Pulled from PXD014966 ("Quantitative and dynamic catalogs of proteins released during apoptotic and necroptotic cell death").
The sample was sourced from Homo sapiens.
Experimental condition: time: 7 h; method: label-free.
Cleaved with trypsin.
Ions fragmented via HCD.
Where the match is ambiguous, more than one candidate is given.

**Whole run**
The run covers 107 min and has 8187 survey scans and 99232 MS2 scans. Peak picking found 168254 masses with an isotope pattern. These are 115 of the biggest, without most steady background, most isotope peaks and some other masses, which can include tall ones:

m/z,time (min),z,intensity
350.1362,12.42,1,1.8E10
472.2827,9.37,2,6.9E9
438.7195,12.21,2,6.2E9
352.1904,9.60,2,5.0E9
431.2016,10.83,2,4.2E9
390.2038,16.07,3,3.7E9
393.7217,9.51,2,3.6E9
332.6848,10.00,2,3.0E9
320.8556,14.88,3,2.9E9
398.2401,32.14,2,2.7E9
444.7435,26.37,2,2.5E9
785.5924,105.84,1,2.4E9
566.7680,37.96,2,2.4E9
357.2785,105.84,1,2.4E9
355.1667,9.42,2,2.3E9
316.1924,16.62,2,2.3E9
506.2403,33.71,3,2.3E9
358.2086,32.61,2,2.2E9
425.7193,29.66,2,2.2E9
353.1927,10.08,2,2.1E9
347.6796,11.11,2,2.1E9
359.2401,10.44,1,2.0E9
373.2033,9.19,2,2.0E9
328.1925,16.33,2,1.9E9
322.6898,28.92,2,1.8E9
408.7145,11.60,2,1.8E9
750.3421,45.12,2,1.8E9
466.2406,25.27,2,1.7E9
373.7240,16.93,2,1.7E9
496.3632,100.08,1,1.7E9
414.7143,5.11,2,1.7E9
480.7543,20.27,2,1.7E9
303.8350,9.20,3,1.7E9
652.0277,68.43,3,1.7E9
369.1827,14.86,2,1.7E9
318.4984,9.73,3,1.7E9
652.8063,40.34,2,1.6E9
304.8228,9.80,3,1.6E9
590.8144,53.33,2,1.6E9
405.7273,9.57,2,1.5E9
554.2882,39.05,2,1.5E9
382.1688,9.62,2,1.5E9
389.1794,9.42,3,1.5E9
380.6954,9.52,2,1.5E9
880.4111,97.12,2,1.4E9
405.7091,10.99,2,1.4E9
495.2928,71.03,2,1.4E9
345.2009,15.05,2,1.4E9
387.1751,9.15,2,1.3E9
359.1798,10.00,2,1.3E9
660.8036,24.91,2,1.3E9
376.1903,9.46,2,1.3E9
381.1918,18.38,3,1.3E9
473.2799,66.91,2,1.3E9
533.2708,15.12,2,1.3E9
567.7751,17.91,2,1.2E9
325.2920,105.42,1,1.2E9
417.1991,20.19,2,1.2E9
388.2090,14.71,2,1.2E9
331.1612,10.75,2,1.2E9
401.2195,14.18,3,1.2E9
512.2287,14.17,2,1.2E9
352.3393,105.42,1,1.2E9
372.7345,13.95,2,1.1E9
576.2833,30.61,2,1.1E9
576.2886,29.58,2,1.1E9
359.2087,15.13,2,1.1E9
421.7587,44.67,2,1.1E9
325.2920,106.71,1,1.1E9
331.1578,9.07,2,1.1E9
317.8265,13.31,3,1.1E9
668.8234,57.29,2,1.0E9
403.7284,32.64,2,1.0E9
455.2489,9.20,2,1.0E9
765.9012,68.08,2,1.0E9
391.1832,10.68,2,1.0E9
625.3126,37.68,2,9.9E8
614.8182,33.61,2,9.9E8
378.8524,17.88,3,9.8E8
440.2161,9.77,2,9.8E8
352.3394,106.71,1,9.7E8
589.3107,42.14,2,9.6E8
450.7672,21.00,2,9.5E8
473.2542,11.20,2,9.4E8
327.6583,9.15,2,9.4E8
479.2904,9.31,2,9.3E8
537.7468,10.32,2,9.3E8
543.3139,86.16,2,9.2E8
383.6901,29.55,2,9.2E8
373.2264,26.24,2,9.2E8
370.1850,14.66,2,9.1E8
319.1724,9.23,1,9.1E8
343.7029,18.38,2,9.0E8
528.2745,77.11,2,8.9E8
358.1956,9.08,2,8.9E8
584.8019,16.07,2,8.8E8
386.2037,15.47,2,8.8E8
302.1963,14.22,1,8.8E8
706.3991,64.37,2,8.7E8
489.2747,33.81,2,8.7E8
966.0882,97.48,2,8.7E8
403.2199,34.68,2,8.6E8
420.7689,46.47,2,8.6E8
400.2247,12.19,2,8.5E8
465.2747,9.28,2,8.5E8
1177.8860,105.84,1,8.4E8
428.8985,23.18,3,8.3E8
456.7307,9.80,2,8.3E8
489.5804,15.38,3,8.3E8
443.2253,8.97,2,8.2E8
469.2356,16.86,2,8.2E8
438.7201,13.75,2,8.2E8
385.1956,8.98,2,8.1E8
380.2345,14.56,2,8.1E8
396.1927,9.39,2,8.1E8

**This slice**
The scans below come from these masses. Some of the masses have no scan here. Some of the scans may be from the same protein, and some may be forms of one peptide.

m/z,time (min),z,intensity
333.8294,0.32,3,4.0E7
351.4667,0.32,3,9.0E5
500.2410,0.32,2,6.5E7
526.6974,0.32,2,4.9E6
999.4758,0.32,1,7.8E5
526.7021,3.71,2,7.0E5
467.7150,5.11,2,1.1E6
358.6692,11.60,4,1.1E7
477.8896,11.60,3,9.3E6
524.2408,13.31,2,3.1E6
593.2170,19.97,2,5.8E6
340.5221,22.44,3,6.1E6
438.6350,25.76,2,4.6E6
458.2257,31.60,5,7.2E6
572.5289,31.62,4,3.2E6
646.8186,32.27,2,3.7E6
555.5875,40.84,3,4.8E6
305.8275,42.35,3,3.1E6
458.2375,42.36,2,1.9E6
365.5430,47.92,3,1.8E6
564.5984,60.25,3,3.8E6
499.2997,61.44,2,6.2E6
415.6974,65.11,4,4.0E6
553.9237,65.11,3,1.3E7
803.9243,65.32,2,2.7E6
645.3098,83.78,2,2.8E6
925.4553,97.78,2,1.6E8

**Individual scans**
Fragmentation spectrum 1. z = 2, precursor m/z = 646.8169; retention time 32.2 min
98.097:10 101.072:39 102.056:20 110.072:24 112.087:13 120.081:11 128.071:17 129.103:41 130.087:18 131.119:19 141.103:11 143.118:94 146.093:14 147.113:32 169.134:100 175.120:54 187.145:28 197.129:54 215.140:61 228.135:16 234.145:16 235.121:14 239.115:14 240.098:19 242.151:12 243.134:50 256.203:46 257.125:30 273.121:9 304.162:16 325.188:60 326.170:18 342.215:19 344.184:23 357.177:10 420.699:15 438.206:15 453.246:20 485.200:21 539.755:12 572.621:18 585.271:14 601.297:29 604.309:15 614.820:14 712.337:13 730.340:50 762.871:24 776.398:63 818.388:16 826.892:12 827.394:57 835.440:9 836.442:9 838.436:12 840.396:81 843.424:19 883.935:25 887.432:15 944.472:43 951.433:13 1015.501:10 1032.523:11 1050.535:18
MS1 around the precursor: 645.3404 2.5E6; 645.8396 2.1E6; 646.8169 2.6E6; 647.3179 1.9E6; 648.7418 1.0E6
Peak assignments: 147.113 y1, 438.206 y4, 585.271 y5, 840.396 y8, 420.699 y8(2+), 197.129 b2, 325.188 b3, 453.246 b4, 129.103 y1-H2O, 130.087 y1-NH3, 776.398 y8-CH4SO, 951.433 y9-NH3, 539.755 y10-H2O(2+), 169.134 a2, 614.820 p-CH4SO(2+), 101.072 imm. Q, 120.081 imm. F
Shortlist: {"PVQQPSAFGSM[Oxidation]K": "confident, 99%"}
Source protein: Glycogen synthase kinase-3 beta (GSK3B, P49841)

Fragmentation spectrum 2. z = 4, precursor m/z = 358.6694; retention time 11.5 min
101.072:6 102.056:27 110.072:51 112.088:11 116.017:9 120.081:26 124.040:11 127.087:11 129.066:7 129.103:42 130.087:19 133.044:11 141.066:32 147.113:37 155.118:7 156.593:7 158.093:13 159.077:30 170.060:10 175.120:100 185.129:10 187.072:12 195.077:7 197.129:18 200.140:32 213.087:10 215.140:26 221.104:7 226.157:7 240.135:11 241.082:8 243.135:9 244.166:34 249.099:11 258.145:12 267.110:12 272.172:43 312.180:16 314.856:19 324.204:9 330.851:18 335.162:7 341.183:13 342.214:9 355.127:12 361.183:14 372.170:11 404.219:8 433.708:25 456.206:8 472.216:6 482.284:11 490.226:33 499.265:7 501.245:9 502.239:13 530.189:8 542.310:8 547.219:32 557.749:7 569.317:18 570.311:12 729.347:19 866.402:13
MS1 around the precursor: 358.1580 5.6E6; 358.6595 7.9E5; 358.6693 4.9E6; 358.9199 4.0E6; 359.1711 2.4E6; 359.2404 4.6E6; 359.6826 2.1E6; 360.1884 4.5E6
Peak assignments: 175.120 y1, 312.180 y2, 156.593 y2(2+), 482.284 y4, 569.317 y5, 729.347 y6, 866.402 y7, 433.708 y7(2+), 502.239 y8(2+), 335.162 y8(3+), 187.072 b2, 158.093 y1-NH3, 557.749 y9-H2O(2+), 159.077 a2, 240.135 internal SGL-H2O, 258.145 internal SGL, 102.056 imm. E, 110.072 imm. H, 112.088 imm. R-NH3, 133.044 imm. C(cam)
Shortlist: {"GEIEHHC[Carbamidomethyl]SGLHR": "confident, 99%"}
Source protein: Golgi apparatus protein 1 (GLG1, Q92896)

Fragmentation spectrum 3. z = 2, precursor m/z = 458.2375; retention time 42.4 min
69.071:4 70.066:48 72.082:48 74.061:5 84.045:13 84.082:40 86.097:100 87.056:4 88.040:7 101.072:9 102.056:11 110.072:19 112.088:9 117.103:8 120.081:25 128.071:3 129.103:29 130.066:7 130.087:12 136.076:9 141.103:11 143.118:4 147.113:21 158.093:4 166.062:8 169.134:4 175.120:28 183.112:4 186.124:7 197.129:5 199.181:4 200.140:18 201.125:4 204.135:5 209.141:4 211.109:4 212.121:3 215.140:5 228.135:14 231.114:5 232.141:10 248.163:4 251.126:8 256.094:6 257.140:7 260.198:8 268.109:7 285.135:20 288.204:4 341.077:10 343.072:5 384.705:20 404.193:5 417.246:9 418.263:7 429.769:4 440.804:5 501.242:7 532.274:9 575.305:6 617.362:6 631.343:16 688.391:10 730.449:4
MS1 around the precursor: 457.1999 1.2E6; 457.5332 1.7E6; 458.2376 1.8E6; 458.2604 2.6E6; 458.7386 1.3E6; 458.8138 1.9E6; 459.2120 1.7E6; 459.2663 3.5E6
Peak assignments: 175.120 y1, 417.246 y3, 532.274 y4, 631.343 y5, 384.705 y6(2+), 285.135 b2, 158.093 y1-NH3, 257.140 a2, 72.082 imm. V, 84.045 imm. E-H2O, 86.097 imm. L/I, 88.040 imm. D, 102.056 imm. E, 110.072 imm. H, 112.088 imm. R-NH3, 120.081 imm. F
Shortlist: {"FHVDLER": "confident, 98%"}
Source protein: 5-aminolevulinate synthase, non-specific, mitochondrial (ALAS1, P13196)

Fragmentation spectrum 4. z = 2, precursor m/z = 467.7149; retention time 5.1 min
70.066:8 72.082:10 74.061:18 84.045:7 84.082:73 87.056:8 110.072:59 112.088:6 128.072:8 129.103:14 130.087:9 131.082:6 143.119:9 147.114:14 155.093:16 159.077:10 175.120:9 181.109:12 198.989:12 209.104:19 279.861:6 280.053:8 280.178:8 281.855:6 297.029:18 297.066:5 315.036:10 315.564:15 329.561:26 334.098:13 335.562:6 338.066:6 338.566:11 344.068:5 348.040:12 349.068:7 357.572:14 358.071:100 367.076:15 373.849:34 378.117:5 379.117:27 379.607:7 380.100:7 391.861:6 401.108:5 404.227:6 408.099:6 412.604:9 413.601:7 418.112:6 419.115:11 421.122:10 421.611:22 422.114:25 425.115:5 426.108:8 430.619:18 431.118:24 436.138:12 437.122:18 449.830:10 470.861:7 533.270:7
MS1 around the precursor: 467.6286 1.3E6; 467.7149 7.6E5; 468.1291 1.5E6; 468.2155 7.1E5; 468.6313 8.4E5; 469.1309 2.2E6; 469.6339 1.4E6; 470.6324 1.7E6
Peak assignments: 175.120 y1, 404.227 y3, 533.270 y4, 159.077 b2, 74.061 a1, 131.082 a2, 84.045 imm. E-H2O, 87.056 imm. N, 112.088 imm. R-NH3
Shortlist: {"TGNEEQTR": "probable, 90%"}
Source protein: NIF3-like protein 1 (NIF3L1, Q9GZT8)

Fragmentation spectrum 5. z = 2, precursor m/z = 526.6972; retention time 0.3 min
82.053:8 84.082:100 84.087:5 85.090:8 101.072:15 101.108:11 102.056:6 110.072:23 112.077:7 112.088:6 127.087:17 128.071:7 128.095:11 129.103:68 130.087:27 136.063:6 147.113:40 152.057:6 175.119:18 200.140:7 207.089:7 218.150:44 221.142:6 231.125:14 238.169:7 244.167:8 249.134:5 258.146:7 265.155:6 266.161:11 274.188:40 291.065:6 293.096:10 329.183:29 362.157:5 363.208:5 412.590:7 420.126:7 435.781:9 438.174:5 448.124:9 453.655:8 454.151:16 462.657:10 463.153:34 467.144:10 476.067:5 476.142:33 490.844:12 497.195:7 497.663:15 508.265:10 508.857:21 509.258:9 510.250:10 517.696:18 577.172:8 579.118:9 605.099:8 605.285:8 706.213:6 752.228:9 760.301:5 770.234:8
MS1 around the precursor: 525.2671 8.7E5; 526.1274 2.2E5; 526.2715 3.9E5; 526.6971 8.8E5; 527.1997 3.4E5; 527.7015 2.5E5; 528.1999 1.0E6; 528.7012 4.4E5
Peak assignments: 147.113 y1, 218.150 y2, 605.285 y5, 462.657 y7(2+), 266.161 b2, 448.124 b3, 577.172 b4, 706.213 b5, 453.655 b7(2+), 129.103 y1-H2O, 130.087 y1-NH3, 200.140 y2-H2O, 329.183 y3-H2O, 249.134 b2-NH3, 101.108 a1, 238.169 a2, 420.126 a3, 517.696 p-H2O(2+), 84.082 imm. K-NH3, 102.056 imm. E, 110.072 imm. H
Shortlist: {"KHEEEEAK with an iron(III) ion in place of three protons (+52.911 Da) (unlocalised)": "probable, 90%"}
Source protein: Proteasome subunit alpha type-4 (PSMA4, P25789)

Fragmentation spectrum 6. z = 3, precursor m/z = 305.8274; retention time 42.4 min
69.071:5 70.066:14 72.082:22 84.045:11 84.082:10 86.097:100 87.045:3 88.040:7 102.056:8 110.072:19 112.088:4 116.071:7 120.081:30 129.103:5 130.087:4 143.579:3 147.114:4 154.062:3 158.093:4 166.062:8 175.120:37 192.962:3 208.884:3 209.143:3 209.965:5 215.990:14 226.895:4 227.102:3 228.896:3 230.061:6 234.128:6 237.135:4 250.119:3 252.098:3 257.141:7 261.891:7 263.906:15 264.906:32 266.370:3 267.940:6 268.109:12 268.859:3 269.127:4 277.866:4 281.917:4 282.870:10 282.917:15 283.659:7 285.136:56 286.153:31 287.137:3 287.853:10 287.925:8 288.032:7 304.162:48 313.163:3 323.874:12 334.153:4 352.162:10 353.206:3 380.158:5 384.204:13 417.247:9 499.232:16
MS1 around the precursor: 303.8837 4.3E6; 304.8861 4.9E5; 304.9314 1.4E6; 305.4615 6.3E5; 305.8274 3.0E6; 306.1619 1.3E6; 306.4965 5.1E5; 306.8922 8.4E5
Same neutral mass as scan 3, in a different charge state and at about the same time. Recurring here: scan 3's b2, y1 and y3.
Peak assignments: 175.120 y1, 304.162 y2, 417.247 y3, 285.136 b2, 384.204 b3, 499.232 b4, 250.119 b4(2+), 158.093 y1-NH3, 286.153 y2-H2O, 287.137 y2-NH3, 143.579 y2-H2O(2+), 257.141 a2, 237.135 internal HV, 352.162 internal HVD, 72.082 imm. V, 84.045 imm. E-H2O, 86.097 imm. L/I, 88.040 imm. D, 102.056 imm. E, 110.072 imm. H, 112.088 imm. R-NH3, 120.081 imm. F
Shortlist: {"FHVDLER": "confident, 98%"}
Source protein: 5-aminolevulinate synthase, non-specific, mitochondrial (ALAS1, P13196)

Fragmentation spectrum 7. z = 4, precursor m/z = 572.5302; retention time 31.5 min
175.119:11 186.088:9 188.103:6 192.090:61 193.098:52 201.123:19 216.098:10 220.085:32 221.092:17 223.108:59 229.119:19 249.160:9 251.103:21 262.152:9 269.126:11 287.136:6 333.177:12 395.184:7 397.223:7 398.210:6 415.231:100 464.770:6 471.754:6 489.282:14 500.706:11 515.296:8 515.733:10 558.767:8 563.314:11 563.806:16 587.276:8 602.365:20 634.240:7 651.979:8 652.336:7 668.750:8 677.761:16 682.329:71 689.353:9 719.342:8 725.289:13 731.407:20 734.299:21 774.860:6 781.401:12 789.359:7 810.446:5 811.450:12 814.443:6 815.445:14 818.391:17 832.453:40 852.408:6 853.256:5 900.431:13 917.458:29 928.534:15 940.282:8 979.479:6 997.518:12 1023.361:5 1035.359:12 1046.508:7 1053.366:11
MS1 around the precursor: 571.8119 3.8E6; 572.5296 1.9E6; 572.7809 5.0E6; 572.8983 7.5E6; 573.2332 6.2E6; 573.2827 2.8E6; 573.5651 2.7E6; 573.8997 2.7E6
Peak assignments: 175.119 y1, 262.152 y2, 682.329 y6, 781.401 y7, 719.342 y13(2+), 900.431 y16(2+), 651.979 y18(3+), 221.092 b2, 774.860 y14-NH3(2+), 193.098 a2
Shortlist: {"GYLGPPHQGPPMHHVPGHESR": "probable, 90%"}
Source protein: Cleavage stimulation factor subunit 2 (CSTF2, P33240)
Likely also present: VEVEEDGQLK, charge 2, m/z 573.29; its peaks: 229.119 b2, 689.353 y6, 818.391 y7, 917.458 y8, 1046.508 y9

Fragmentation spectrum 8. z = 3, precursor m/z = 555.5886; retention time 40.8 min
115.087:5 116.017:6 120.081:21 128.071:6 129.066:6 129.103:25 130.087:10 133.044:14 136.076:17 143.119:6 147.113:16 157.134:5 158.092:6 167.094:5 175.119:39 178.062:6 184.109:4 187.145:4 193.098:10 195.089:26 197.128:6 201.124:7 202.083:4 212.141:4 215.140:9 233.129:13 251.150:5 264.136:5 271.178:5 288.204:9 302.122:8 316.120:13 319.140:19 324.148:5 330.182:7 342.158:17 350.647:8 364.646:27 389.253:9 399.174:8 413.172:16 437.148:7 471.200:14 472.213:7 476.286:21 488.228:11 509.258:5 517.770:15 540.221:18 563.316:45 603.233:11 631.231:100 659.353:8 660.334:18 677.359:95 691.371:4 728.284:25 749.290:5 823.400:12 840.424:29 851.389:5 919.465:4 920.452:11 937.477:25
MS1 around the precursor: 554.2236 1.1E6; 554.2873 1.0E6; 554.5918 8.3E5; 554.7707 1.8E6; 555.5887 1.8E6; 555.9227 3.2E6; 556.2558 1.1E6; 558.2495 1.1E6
Peak assignments: 175.119 y1, 288.204 y2, 389.253 y3, 476.286 y4, 563.316 y5, 677.359 y6, 840.424 y7, 937.477 y8, 517.770 y9(2+), 195.089 b2, 342.158 b3, 471.200 b4, 631.231 b5, 316.120 b5(2+), 728.284 b6, 364.646 b6(2+), 413.172 b7(2+), 158.092 y1-NH3, 271.178 y2-NH3, 659.353 y6-H2O, 660.334 y6-NH3, 823.400 y7-NH3, 919.465 y8-H2O, 920.452 y8-NH3, 509.258 y9-NH3(2+), 324.148 b3-H2O, 167.094 a2, 603.233 a5, 187.145 internal TI-CO, 197.128 internal TI-H2O, 202.083 internal NS, 215.140 internal TI, 437.148 internal FEC[Carbamidomethyl], 120.081 imm. F, 133.044 imm. C(cam), 136.076 imm. Y
Shortlist: {"GHFEC[Carbamidomethyl]PPYNSSTIR": "confident, 99%"}
Source protein: Lariat debranching enzyme (DBR1, Q9UK59)

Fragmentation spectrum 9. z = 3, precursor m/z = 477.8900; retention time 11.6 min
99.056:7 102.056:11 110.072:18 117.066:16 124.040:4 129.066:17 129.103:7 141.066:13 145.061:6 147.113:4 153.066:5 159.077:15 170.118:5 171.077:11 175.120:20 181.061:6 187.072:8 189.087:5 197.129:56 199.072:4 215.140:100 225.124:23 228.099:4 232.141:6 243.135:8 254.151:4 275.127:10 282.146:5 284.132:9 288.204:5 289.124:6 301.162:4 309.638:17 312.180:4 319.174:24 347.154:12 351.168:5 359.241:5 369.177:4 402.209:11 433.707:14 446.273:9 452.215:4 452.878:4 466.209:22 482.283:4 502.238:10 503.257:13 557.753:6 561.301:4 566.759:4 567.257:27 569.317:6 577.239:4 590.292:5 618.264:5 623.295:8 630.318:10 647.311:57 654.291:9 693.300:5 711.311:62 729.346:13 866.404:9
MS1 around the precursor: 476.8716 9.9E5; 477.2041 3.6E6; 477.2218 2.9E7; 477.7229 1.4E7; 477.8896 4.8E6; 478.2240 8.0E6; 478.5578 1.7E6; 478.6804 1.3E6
Same neutral mass as scan 2, in a different charge state and at about the same time. Recurring here: scan 2's y1, y2, y4, y5, y6, y7, y7(2+) and y8(2+).
Peak assignments: 175.120 y1, 312.180 y2, 482.283 y4, 569.317 y5, 729.346 y6, 866.404 y7, 433.707 y7(2+), 502.238 y8(2+), 566.759 y9(2+), 623.295 y10(2+), 187.072 b2, 557.753 y9-H2O(2+), 282.146 b3-H2O, 159.077 a2, 102.056 imm. E, 110.072 imm. H
Shortlist: {"GEIEHHC[Carbamidomethyl]SGLHR": "confident, 99%"}
Source protein: Golgi apparatus protein 1 (GLG1, Q92896)

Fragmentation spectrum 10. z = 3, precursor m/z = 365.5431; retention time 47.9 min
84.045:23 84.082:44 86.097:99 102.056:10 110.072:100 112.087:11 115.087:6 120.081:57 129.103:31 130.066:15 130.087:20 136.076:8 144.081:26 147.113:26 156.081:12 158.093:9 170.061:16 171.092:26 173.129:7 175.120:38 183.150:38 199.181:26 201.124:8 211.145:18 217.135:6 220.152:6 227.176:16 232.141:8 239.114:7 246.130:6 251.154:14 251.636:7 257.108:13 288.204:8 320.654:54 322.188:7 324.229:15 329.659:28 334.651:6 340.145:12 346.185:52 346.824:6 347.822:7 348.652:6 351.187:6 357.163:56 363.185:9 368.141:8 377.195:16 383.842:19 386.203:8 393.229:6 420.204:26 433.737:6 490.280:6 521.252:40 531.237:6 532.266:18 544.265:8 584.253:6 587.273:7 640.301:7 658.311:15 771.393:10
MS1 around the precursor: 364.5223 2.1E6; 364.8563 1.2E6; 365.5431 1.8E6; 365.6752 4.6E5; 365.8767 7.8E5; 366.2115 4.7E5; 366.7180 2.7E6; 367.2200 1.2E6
Peak assignments: 175.120 y1, 232.141 y2, 363.185 y3, 420.204 y4, 521.252 y5, 658.311 y6, 329.659 y6(2+), 771.393 y7, 386.203 y7(2+), 211.145 b2, 324.229 b3, 158.093 y1-NH3, 640.301 y6-H2O, 320.654 y6-H2O(2+), 377.195 y7-H2O(2+), 433.737 y8-H2O(2+), 490.280 y9-H2O(2+), 183.150 a2, 199.181 internal LL-CO, 227.176 internal LL, 239.114 internal HT, 86.097 imm. L/I, 110.072 imm. H, 112.087 imm. R-NH3
Shortlist: {"PLLLHTGMGR": "confident, 99%"}
Source protein: NIF3-like protein 1 (NIF3L1, Q9GZT8)

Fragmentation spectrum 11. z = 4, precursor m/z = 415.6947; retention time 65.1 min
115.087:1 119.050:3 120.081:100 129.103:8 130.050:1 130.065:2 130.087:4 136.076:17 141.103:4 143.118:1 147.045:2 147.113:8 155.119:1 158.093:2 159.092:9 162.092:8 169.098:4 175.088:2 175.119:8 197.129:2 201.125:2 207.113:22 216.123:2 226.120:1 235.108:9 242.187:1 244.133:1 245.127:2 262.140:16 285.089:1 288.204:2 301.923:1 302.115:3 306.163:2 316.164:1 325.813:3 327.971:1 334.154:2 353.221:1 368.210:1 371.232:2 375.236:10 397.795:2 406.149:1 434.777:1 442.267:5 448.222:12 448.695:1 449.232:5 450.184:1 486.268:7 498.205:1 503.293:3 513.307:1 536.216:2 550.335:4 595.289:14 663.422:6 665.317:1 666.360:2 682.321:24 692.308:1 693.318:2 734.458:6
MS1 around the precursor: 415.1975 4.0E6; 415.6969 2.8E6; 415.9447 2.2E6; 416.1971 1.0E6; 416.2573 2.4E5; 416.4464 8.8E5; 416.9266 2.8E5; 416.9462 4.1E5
Peak assignments: 175.119 y1, 375.236 y3, 503.293 y4, 666.360 y5, 242.187 b2, 371.232 b3, 442.267 b4, 513.307 b5, 158.093 y1-NH3, 245.127 y2-NH3, 486.268 y4-NH3, 353.221 b3-H2O, 136.076 imm. Y
Shortlist: {"KLEAAEDIAYQLSR and an iron(III) ion in place of three protons (+52.911 Da), position not fixed by the fragments": "likely, 75%"}
Source protein: Prohibitin 1 (PHB1, P35232), if the peptide is right

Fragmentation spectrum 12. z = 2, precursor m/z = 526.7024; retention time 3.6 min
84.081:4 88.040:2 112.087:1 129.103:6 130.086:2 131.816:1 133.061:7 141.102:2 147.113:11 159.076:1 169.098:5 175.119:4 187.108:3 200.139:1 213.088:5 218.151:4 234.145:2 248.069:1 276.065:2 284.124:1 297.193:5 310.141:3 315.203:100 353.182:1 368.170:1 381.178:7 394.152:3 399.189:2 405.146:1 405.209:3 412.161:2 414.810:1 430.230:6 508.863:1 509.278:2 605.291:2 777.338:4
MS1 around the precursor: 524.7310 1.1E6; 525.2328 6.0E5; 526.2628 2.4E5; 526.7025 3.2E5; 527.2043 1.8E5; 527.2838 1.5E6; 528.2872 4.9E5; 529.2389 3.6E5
Peak assignments: 147.113 y1, 234.145 y2, 405.209 y4, 605.291 y6, 777.338 y8, 276.065 b2, 129.103 y1-H2O, 130.086 y1-NH3, 88.040 a1, 248.069 a2, 84.081 imm. K-NH3
Shortlist: {"DC[Carbamidomethyl]GDAEGNSK": "probable, 90%"}
Source protein: mRNA cap guanine-N(7) methyltransferase (RNMT, O43148)

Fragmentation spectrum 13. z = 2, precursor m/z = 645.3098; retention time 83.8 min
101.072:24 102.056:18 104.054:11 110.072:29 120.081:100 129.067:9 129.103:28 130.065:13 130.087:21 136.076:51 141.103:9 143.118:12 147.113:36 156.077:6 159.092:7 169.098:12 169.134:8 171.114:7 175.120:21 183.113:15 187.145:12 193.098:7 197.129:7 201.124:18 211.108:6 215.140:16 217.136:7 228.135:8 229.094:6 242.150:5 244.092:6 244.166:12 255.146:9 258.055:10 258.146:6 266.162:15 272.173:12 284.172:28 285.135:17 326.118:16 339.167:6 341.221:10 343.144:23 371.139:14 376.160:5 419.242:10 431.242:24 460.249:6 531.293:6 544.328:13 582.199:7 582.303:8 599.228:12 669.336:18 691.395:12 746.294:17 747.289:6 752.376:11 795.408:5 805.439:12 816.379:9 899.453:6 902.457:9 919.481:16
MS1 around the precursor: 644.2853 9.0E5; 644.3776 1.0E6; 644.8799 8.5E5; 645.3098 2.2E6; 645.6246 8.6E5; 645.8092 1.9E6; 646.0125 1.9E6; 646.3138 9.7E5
Peak assignments: 147.113 y1, 284.172 y2, 431.242 y3, 544.328 y4, 691.395 y5, 805.439 y6, 919.481 y7, 460.249 y7(2+), 258.055 b2, 371.139 b3, 599.228 b5, 746.294 b6, 129.103 y1-H2O, 130.087 y1-NH3, 266.162 y2-H2O, 902.457 y7-NH3, 582.199 b5-NH3, 343.144 a3, 183.113 internal N[Ammonia-loss]I-CO, 211.108 internal N[Ammonia-loss]I, 228.135 internal IN, 229.094 internal NN, 285.135 internal FH, 110.072 imm. H, 120.081 imm. F
Shortlist: {"C[Carbamidomethyl]N[Ammonia-loss]INNFIFHK": "likely, 75%"}
Source protein: Protein kinase C delta type (PRKCD, Q05655), if the peptide is right

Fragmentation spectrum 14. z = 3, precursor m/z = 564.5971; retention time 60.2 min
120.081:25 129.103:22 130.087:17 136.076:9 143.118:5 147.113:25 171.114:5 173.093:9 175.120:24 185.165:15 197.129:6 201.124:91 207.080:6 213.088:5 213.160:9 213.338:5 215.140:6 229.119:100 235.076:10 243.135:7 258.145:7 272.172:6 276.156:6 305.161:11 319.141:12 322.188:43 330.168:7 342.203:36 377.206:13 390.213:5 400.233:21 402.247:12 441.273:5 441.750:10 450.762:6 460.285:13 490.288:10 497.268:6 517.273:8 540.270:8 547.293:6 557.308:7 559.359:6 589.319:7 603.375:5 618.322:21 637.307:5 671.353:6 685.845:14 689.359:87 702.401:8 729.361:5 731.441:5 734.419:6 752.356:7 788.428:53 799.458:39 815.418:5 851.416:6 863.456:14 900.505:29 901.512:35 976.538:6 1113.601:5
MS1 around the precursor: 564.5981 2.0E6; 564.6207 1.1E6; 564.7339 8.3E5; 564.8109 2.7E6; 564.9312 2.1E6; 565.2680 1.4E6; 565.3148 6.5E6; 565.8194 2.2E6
Peak assignments: 147.113 y1, 276.156 y2, 377.206 y3, 490.288 y4, 603.375 y5, 734.419 y6, 863.456 y7, 976.538 y8, 1113.601 y9, 557.308 y9(2+), 685.845 y11(2+), 729.361 y12(2+), 235.076 b2, 129.103 y1-H2O, 130.087 y1-NH3, 258.145 y2-H2O, 207.080 a2
Shortlist: {"M[Oxidation]SSPC[Carbamidomethyl]HIEMILTEK": "confident, 99%"}
Source protein: Large ribosomal subunit protein uL22 (RPL17, P18621)

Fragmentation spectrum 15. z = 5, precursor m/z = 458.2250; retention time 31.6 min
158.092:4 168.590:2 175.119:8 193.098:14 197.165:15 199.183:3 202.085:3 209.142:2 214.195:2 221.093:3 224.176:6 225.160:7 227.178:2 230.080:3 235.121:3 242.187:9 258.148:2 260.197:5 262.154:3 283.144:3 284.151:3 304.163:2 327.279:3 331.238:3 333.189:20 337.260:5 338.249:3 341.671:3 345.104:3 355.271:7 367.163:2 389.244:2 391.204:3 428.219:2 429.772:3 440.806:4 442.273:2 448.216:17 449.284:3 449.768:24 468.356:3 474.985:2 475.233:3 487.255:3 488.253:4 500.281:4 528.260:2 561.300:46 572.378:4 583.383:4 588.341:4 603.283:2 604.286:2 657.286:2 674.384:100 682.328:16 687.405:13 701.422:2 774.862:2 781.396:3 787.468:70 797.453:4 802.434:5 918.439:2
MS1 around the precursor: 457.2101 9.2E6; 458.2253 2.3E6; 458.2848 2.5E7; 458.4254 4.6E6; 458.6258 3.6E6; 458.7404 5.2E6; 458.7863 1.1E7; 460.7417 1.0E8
The same neutral mass as scan 7, in a different charge state and at about the same time. Shared peaks include scan 7's b2, y1, y2, y6 and y7.
Peak assignments: 175.119 y1, 262.154 y2, 528.260 y4, 682.328 y6, 341.671 y6(2+), 781.396 y7, 918.439 y8, 221.093 b2, 391.204 b4, 488.253 b5, 158.092 y1-NH3, 774.862 y14-NH3(2+), 193.098 a2
Shortlist: {"GYLGPPHQGPPMHHVPGHESR": "probable, 90%"}
Source protein: Cleavage stimulation factor subunit 2 (CSTF2, P33240)

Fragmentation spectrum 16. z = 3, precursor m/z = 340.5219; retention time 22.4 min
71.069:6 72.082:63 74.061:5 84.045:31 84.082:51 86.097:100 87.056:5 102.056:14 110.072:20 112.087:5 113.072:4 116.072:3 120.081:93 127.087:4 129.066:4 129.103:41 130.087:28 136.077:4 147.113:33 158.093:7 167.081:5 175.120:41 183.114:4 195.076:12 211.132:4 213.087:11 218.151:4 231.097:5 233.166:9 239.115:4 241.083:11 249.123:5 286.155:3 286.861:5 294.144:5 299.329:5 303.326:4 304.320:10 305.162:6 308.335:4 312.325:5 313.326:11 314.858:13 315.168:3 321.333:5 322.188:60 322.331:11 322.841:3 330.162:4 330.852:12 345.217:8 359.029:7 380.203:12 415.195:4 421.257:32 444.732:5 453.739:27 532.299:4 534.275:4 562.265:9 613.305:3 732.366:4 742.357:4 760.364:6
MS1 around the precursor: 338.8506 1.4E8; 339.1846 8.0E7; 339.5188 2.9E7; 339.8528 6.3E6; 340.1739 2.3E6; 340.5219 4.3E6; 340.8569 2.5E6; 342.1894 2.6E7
Peak assignments: 147.113 y1, 74.061 y1(2+), 345.217 y3, 380.203 y6(2+), 453.739 y7(2+), 129.103 y1-H2O, 130.087 y1-NH3, 116.072 y2-NH3(2+), 444.732 y7-H2O(2+), 233.166 a2, 415.195 internal ERE, 562.265 internal FERE, 84.045 imm. E-H2O, 84.082 imm. K-NH3, 86.097 imm. L/I, 102.056 imm. E, 112.087 imm. R-NH3, 120.081 imm. F
Shortlist: {"LFEREPTK": "confident, 98%"}
Source protein: Protein kinase C delta type (PRKCD, Q05655)

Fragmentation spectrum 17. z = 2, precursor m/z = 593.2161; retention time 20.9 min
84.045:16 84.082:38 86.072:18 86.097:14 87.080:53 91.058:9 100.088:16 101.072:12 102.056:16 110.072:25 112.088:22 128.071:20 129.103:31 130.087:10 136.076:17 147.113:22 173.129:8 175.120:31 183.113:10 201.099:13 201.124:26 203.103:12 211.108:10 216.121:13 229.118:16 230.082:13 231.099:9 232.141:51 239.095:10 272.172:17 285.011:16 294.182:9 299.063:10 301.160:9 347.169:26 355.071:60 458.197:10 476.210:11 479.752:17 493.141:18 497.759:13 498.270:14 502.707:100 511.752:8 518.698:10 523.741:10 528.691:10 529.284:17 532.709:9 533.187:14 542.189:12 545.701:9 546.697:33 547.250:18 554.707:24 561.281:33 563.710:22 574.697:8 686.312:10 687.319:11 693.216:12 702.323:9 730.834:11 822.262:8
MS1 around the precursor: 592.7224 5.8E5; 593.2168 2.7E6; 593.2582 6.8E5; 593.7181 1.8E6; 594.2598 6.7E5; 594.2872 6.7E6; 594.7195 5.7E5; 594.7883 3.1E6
Peak assignments: no assignments
Shortlist: unassigned

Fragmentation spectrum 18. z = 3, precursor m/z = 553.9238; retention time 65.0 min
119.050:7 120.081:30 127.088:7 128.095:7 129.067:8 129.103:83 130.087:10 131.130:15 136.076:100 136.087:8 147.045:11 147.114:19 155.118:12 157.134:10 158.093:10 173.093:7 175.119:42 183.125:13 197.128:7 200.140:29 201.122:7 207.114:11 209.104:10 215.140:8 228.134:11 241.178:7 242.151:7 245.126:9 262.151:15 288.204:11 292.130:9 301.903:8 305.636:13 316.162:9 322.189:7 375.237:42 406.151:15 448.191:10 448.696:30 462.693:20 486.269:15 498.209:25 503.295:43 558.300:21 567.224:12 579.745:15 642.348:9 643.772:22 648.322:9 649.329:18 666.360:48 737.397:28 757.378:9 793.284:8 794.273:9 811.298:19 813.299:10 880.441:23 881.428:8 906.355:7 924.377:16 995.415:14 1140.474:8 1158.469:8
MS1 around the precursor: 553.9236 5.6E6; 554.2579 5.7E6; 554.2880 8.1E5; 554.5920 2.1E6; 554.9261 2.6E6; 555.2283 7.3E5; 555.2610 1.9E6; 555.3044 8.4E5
Peak assignments: 175.119 y1, 262.151 y2, 375.237 y3, 503.295 y4, 666.360 y5, 737.397 y6, 642.348 b6, 158.093 y1-NH3, 245.126 y2-NH3, 486.269 y4-NH3, 649.329 y5-NH3, 136.076 imm. Y
Shortlist: {"KLEAAEDIAYQLSR plus an iron(III) ion in place of three protons (+52.911 Da), site not determined": "probable, 90%"}
Source protein: Prohibitin 1 (PHB1, P35232)

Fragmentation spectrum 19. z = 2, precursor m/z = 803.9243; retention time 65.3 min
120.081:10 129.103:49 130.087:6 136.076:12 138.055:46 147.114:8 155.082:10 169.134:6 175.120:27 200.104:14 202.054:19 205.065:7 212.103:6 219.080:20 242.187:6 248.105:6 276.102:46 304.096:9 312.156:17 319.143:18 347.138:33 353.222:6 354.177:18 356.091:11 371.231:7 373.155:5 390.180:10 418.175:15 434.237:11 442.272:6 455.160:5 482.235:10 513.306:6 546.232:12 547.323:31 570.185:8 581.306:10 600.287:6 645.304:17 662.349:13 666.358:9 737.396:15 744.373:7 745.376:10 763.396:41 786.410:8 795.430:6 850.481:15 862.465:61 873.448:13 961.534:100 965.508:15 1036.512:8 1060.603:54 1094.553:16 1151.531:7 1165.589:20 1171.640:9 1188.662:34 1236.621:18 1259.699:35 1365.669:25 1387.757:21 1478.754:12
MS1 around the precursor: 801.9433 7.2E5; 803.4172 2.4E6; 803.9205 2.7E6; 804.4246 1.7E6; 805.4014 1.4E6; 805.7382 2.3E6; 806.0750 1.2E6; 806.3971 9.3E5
Compared with scan 18, this peptide measures about 52.92 Da lighter. The peaks in common include that scan's y1, y5 and y6.
Peak assignments: 175.120 y1, 666.358 y5, 737.396 y6, 850.481 y7, 965.508 y8, 1094.553 y9, 1165.589 y10, 1236.621 y11, 1365.669 y12, 1478.754 y13, 242.187 b2, 371.231 b3, 442.272 b4, 513.306 b5, 353.222 b3-H2O, 136.076 imm. Y
Shortlist: {"KLEAAEDIAYQLSR": "confident, 99%"}
Source protein: Prohibitin 1 (PHB1, P35232)
Likely also present: AM[Oxidation]GAAQVVVTDLSATR, charge 2, m/z 803.42; its peaks: 219.080 b2, 276.102 b3, 347.138 b4, 418.175 b5, 434.237 y4, 546.232 b6, 547.323 y5, 645.304 b7, 662.349 y6, 744.373 b8, 763.396 y7, 862.465 y8, 961.534 y9, 1060.603 y10, 1188.662 y11, 1259.699 y12, 1387.757 y14

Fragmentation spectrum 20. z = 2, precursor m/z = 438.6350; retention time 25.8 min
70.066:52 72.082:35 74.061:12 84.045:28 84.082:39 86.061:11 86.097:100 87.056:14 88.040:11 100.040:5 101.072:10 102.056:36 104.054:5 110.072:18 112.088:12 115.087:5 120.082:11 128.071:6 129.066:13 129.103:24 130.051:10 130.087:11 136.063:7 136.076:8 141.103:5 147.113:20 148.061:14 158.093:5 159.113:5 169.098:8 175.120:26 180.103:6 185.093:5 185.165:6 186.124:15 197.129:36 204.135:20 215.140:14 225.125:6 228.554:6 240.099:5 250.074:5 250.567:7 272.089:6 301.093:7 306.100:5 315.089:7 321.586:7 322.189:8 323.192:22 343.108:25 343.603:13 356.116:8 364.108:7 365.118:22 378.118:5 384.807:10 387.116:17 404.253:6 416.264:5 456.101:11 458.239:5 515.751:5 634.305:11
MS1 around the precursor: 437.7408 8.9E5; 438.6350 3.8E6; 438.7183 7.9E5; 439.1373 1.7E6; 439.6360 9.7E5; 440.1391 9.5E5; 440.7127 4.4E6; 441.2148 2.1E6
Peak assignments: no assignments
Shortlist: no reliable match

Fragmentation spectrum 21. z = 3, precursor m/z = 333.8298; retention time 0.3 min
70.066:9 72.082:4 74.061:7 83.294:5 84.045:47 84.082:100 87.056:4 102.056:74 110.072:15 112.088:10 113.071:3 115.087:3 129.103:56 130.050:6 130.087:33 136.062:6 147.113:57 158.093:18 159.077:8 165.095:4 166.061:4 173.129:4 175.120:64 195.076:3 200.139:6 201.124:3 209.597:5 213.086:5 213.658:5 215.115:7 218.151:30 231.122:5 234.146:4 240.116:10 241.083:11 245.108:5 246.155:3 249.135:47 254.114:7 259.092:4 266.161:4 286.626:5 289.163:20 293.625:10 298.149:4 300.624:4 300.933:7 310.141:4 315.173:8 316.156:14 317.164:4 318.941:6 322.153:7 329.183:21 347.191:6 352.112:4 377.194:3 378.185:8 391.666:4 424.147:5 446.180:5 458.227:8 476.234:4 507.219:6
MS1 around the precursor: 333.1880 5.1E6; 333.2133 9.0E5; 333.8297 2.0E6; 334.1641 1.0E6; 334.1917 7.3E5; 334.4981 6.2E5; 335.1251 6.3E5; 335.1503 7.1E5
Against scan 5, the neutral mass is about 52.91 Da lighter. Shared peaks include that scan's b2, y1 and y2.
Peak assignments: 147.113 y1, 74.061 y1(2+), 218.151 y2, 347.191 y3, 476.234 y4, 266.161 b2, 391.666 b6(2+), 129.103 y1-H2O, 130.087 y1-NH3, 200.139 y2-H2O, 201.124 y2-NH3, 329.183 y3-H2O, 165.095 y3-H2O(2+), 458.227 y4-H2O, 249.135 b2-NH3, 377.194 b3-H2O, 378.185 b3-NH3, 507.219 b4-NH3, 254.114 b4-NH3(2+), 84.045 imm. E-H2O, 84.082 imm. K-NH3, 102.056 imm. E, 110.072 imm. H
Shortlist: {"KHEEEEAK": "confident, 99%"}
Source protein: Proteasome subunit alpha type-4 (PSMA4, P25789)

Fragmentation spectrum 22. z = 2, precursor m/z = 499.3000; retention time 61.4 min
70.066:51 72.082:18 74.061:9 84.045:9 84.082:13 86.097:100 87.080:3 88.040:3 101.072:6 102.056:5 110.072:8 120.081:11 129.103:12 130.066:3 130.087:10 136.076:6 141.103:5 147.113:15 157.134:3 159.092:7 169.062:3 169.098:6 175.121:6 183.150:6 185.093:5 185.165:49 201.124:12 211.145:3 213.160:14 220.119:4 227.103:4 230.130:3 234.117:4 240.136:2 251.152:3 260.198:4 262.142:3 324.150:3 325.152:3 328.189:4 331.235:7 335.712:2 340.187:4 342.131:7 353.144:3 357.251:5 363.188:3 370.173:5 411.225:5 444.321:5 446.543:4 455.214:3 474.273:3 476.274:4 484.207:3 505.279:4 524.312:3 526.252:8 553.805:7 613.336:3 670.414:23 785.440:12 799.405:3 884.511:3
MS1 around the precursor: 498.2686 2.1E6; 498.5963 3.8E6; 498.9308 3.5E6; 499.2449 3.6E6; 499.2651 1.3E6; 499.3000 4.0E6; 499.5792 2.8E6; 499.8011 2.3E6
Peak assignments: 147.113 y1, 260.198 y2, 331.235 y3, 444.321 y4, 670.414 y6, 335.712 y6(2+), 785.440 y7, 884.511 y8, 213.160 b2, 328.189 b3, 129.103 y1-H2O, 130.087 y1-NH3, 185.165 a2, 227.103 internal PE, 340.187 internal PEI, 342.131 internal DPE, 411.225 internal PEIA, 455.214 internal DPEI, 524.312 internal PEIAL, 70.066 imm. P, 72.082 imm. V, 84.045 imm. E-H2O, 84.082 imm. K-NH3, 86.097 imm. L/I, 88.040 imm. D, 102.056 imm. E
Shortlist: {"IVDPEIALK": "confident, 99%"}
Source protein: Cleavage stimulation factor subunit 2 (CSTF2, P33240)

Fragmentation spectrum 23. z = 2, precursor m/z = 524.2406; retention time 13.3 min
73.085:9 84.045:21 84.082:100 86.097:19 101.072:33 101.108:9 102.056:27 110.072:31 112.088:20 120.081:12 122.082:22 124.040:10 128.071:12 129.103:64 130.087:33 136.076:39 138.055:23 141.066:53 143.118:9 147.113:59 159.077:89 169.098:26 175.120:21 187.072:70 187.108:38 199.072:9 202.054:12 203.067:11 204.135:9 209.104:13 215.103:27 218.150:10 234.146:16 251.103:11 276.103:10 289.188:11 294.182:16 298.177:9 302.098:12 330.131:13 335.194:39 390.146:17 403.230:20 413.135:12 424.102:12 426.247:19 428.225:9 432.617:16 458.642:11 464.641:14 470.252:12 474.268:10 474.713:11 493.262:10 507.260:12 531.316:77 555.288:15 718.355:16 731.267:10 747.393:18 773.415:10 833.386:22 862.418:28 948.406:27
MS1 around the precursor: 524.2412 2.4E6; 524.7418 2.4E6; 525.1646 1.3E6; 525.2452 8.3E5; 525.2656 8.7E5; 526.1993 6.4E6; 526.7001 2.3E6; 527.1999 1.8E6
Peak assignments: 147.113 y1, 218.150 y2, 289.188 y3, 426.247 y4, 555.288 y5, 718.355 y6, 833.386 y7, 948.406 y8, 474.713 y8(2+), 215.103 b2, 330.131 b3, 129.103 y1-H2O, 130.087 y1-NH3, 187.108 a2, 84.045 imm. E-H2O, 84.082 imm. K-NH3, 101.108 imm. K, 102.056 imm. E, 110.072 imm. H, 136.076 imm. Y
Shortlist: {"VDDYEHAAK": "confident, 99%"}
Source protein: mRNA cap guanine-N(7) methyltransferase (RNMT, O43148)

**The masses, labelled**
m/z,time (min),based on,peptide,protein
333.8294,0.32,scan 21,KHEEEEAK,PSMA4
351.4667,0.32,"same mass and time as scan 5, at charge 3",KHEEEEAK with an iron(III) ion in place of three protons (+52.911 Da); the site is not settled,PSMA4
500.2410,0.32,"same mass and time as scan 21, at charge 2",KHEEEEAK,PSMA4
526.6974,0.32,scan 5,KHEEEEAK with an iron(III) ion in place of three protons (+52.911 Da); the site is not settled,PSMA4
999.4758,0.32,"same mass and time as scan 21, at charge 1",KHEEEEAK,PSMA4
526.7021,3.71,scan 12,DC[Carbamidomethyl]GDAEGNSK,RNMT
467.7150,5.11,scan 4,TGNEEQTR,NIF3L1
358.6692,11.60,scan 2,GEIEHHC[Carbamidomethyl]SGLHR,GLG1
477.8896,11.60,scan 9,GEIEHHC[Carbamidomethyl]SGLHR,GLG1
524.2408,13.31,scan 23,VDDYEHAAK,RNMT
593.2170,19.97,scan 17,unknown,-
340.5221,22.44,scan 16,LFEREPTK,PRKCD
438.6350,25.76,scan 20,unknown,-
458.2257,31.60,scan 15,GYLGPPHQGPPMHHVPGHESR,CSTF2
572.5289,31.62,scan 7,GYLGPPHQGPPMHHVPGHESR,CSTF2
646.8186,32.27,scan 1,PVQQPSAFGSM[Oxidation]K,GSK3B
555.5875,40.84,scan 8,GHFEC[Carbamidomethyl]PPYNSSTIR,DBR1
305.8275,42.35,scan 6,FHVDLER,ALAS1
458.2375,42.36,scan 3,FHVDLER,ALAS1
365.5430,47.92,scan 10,PLLLHTGMGR,NIF3L1
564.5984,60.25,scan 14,M[Oxidation]SSPC[Carbamidomethyl]HIEMILTEK,RPL17
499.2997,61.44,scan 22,IVDPEIALK,CSTF2
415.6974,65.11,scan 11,"KLEAAEDIAYQLSR plus an iron(III) ion in place of three protons (+52.911 Da), site not determined (uncertain)","PHB1, if the peptide is right"
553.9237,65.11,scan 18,KLEAAEDIAYQLSR + an iron(III) ion in place of three protons (+52.911 Da) (site open),PHB1
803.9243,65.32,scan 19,KLEAAEDIAYQLSR,PHB1
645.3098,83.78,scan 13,C[Carbamidomethyl]N[Ammonia-loss]INNFIFHK (uncertain),"PRKCD, if the peptide is right"
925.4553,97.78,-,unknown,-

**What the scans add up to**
- Scans 4 and 10: 2 peptides of NIF3-like protein 1 (NIF3L1, Q9GZT8). These scans cover residues 201-208 and 243-252 of its 377 residues.
- Scans 7, 15 and 22: 2 peptides of Cleavage stimulation factor subunit 2 (CSTF2, P33240). These scans cover residues 181-189 and 345-365 of its 577 residues.
- Scans 12 and 23: 2 peptides of mRNA cap guanine-N(7) methyltransferase (RNMT, O43148). These scans cover residues 94-103 and 434-442 of its 476 residues.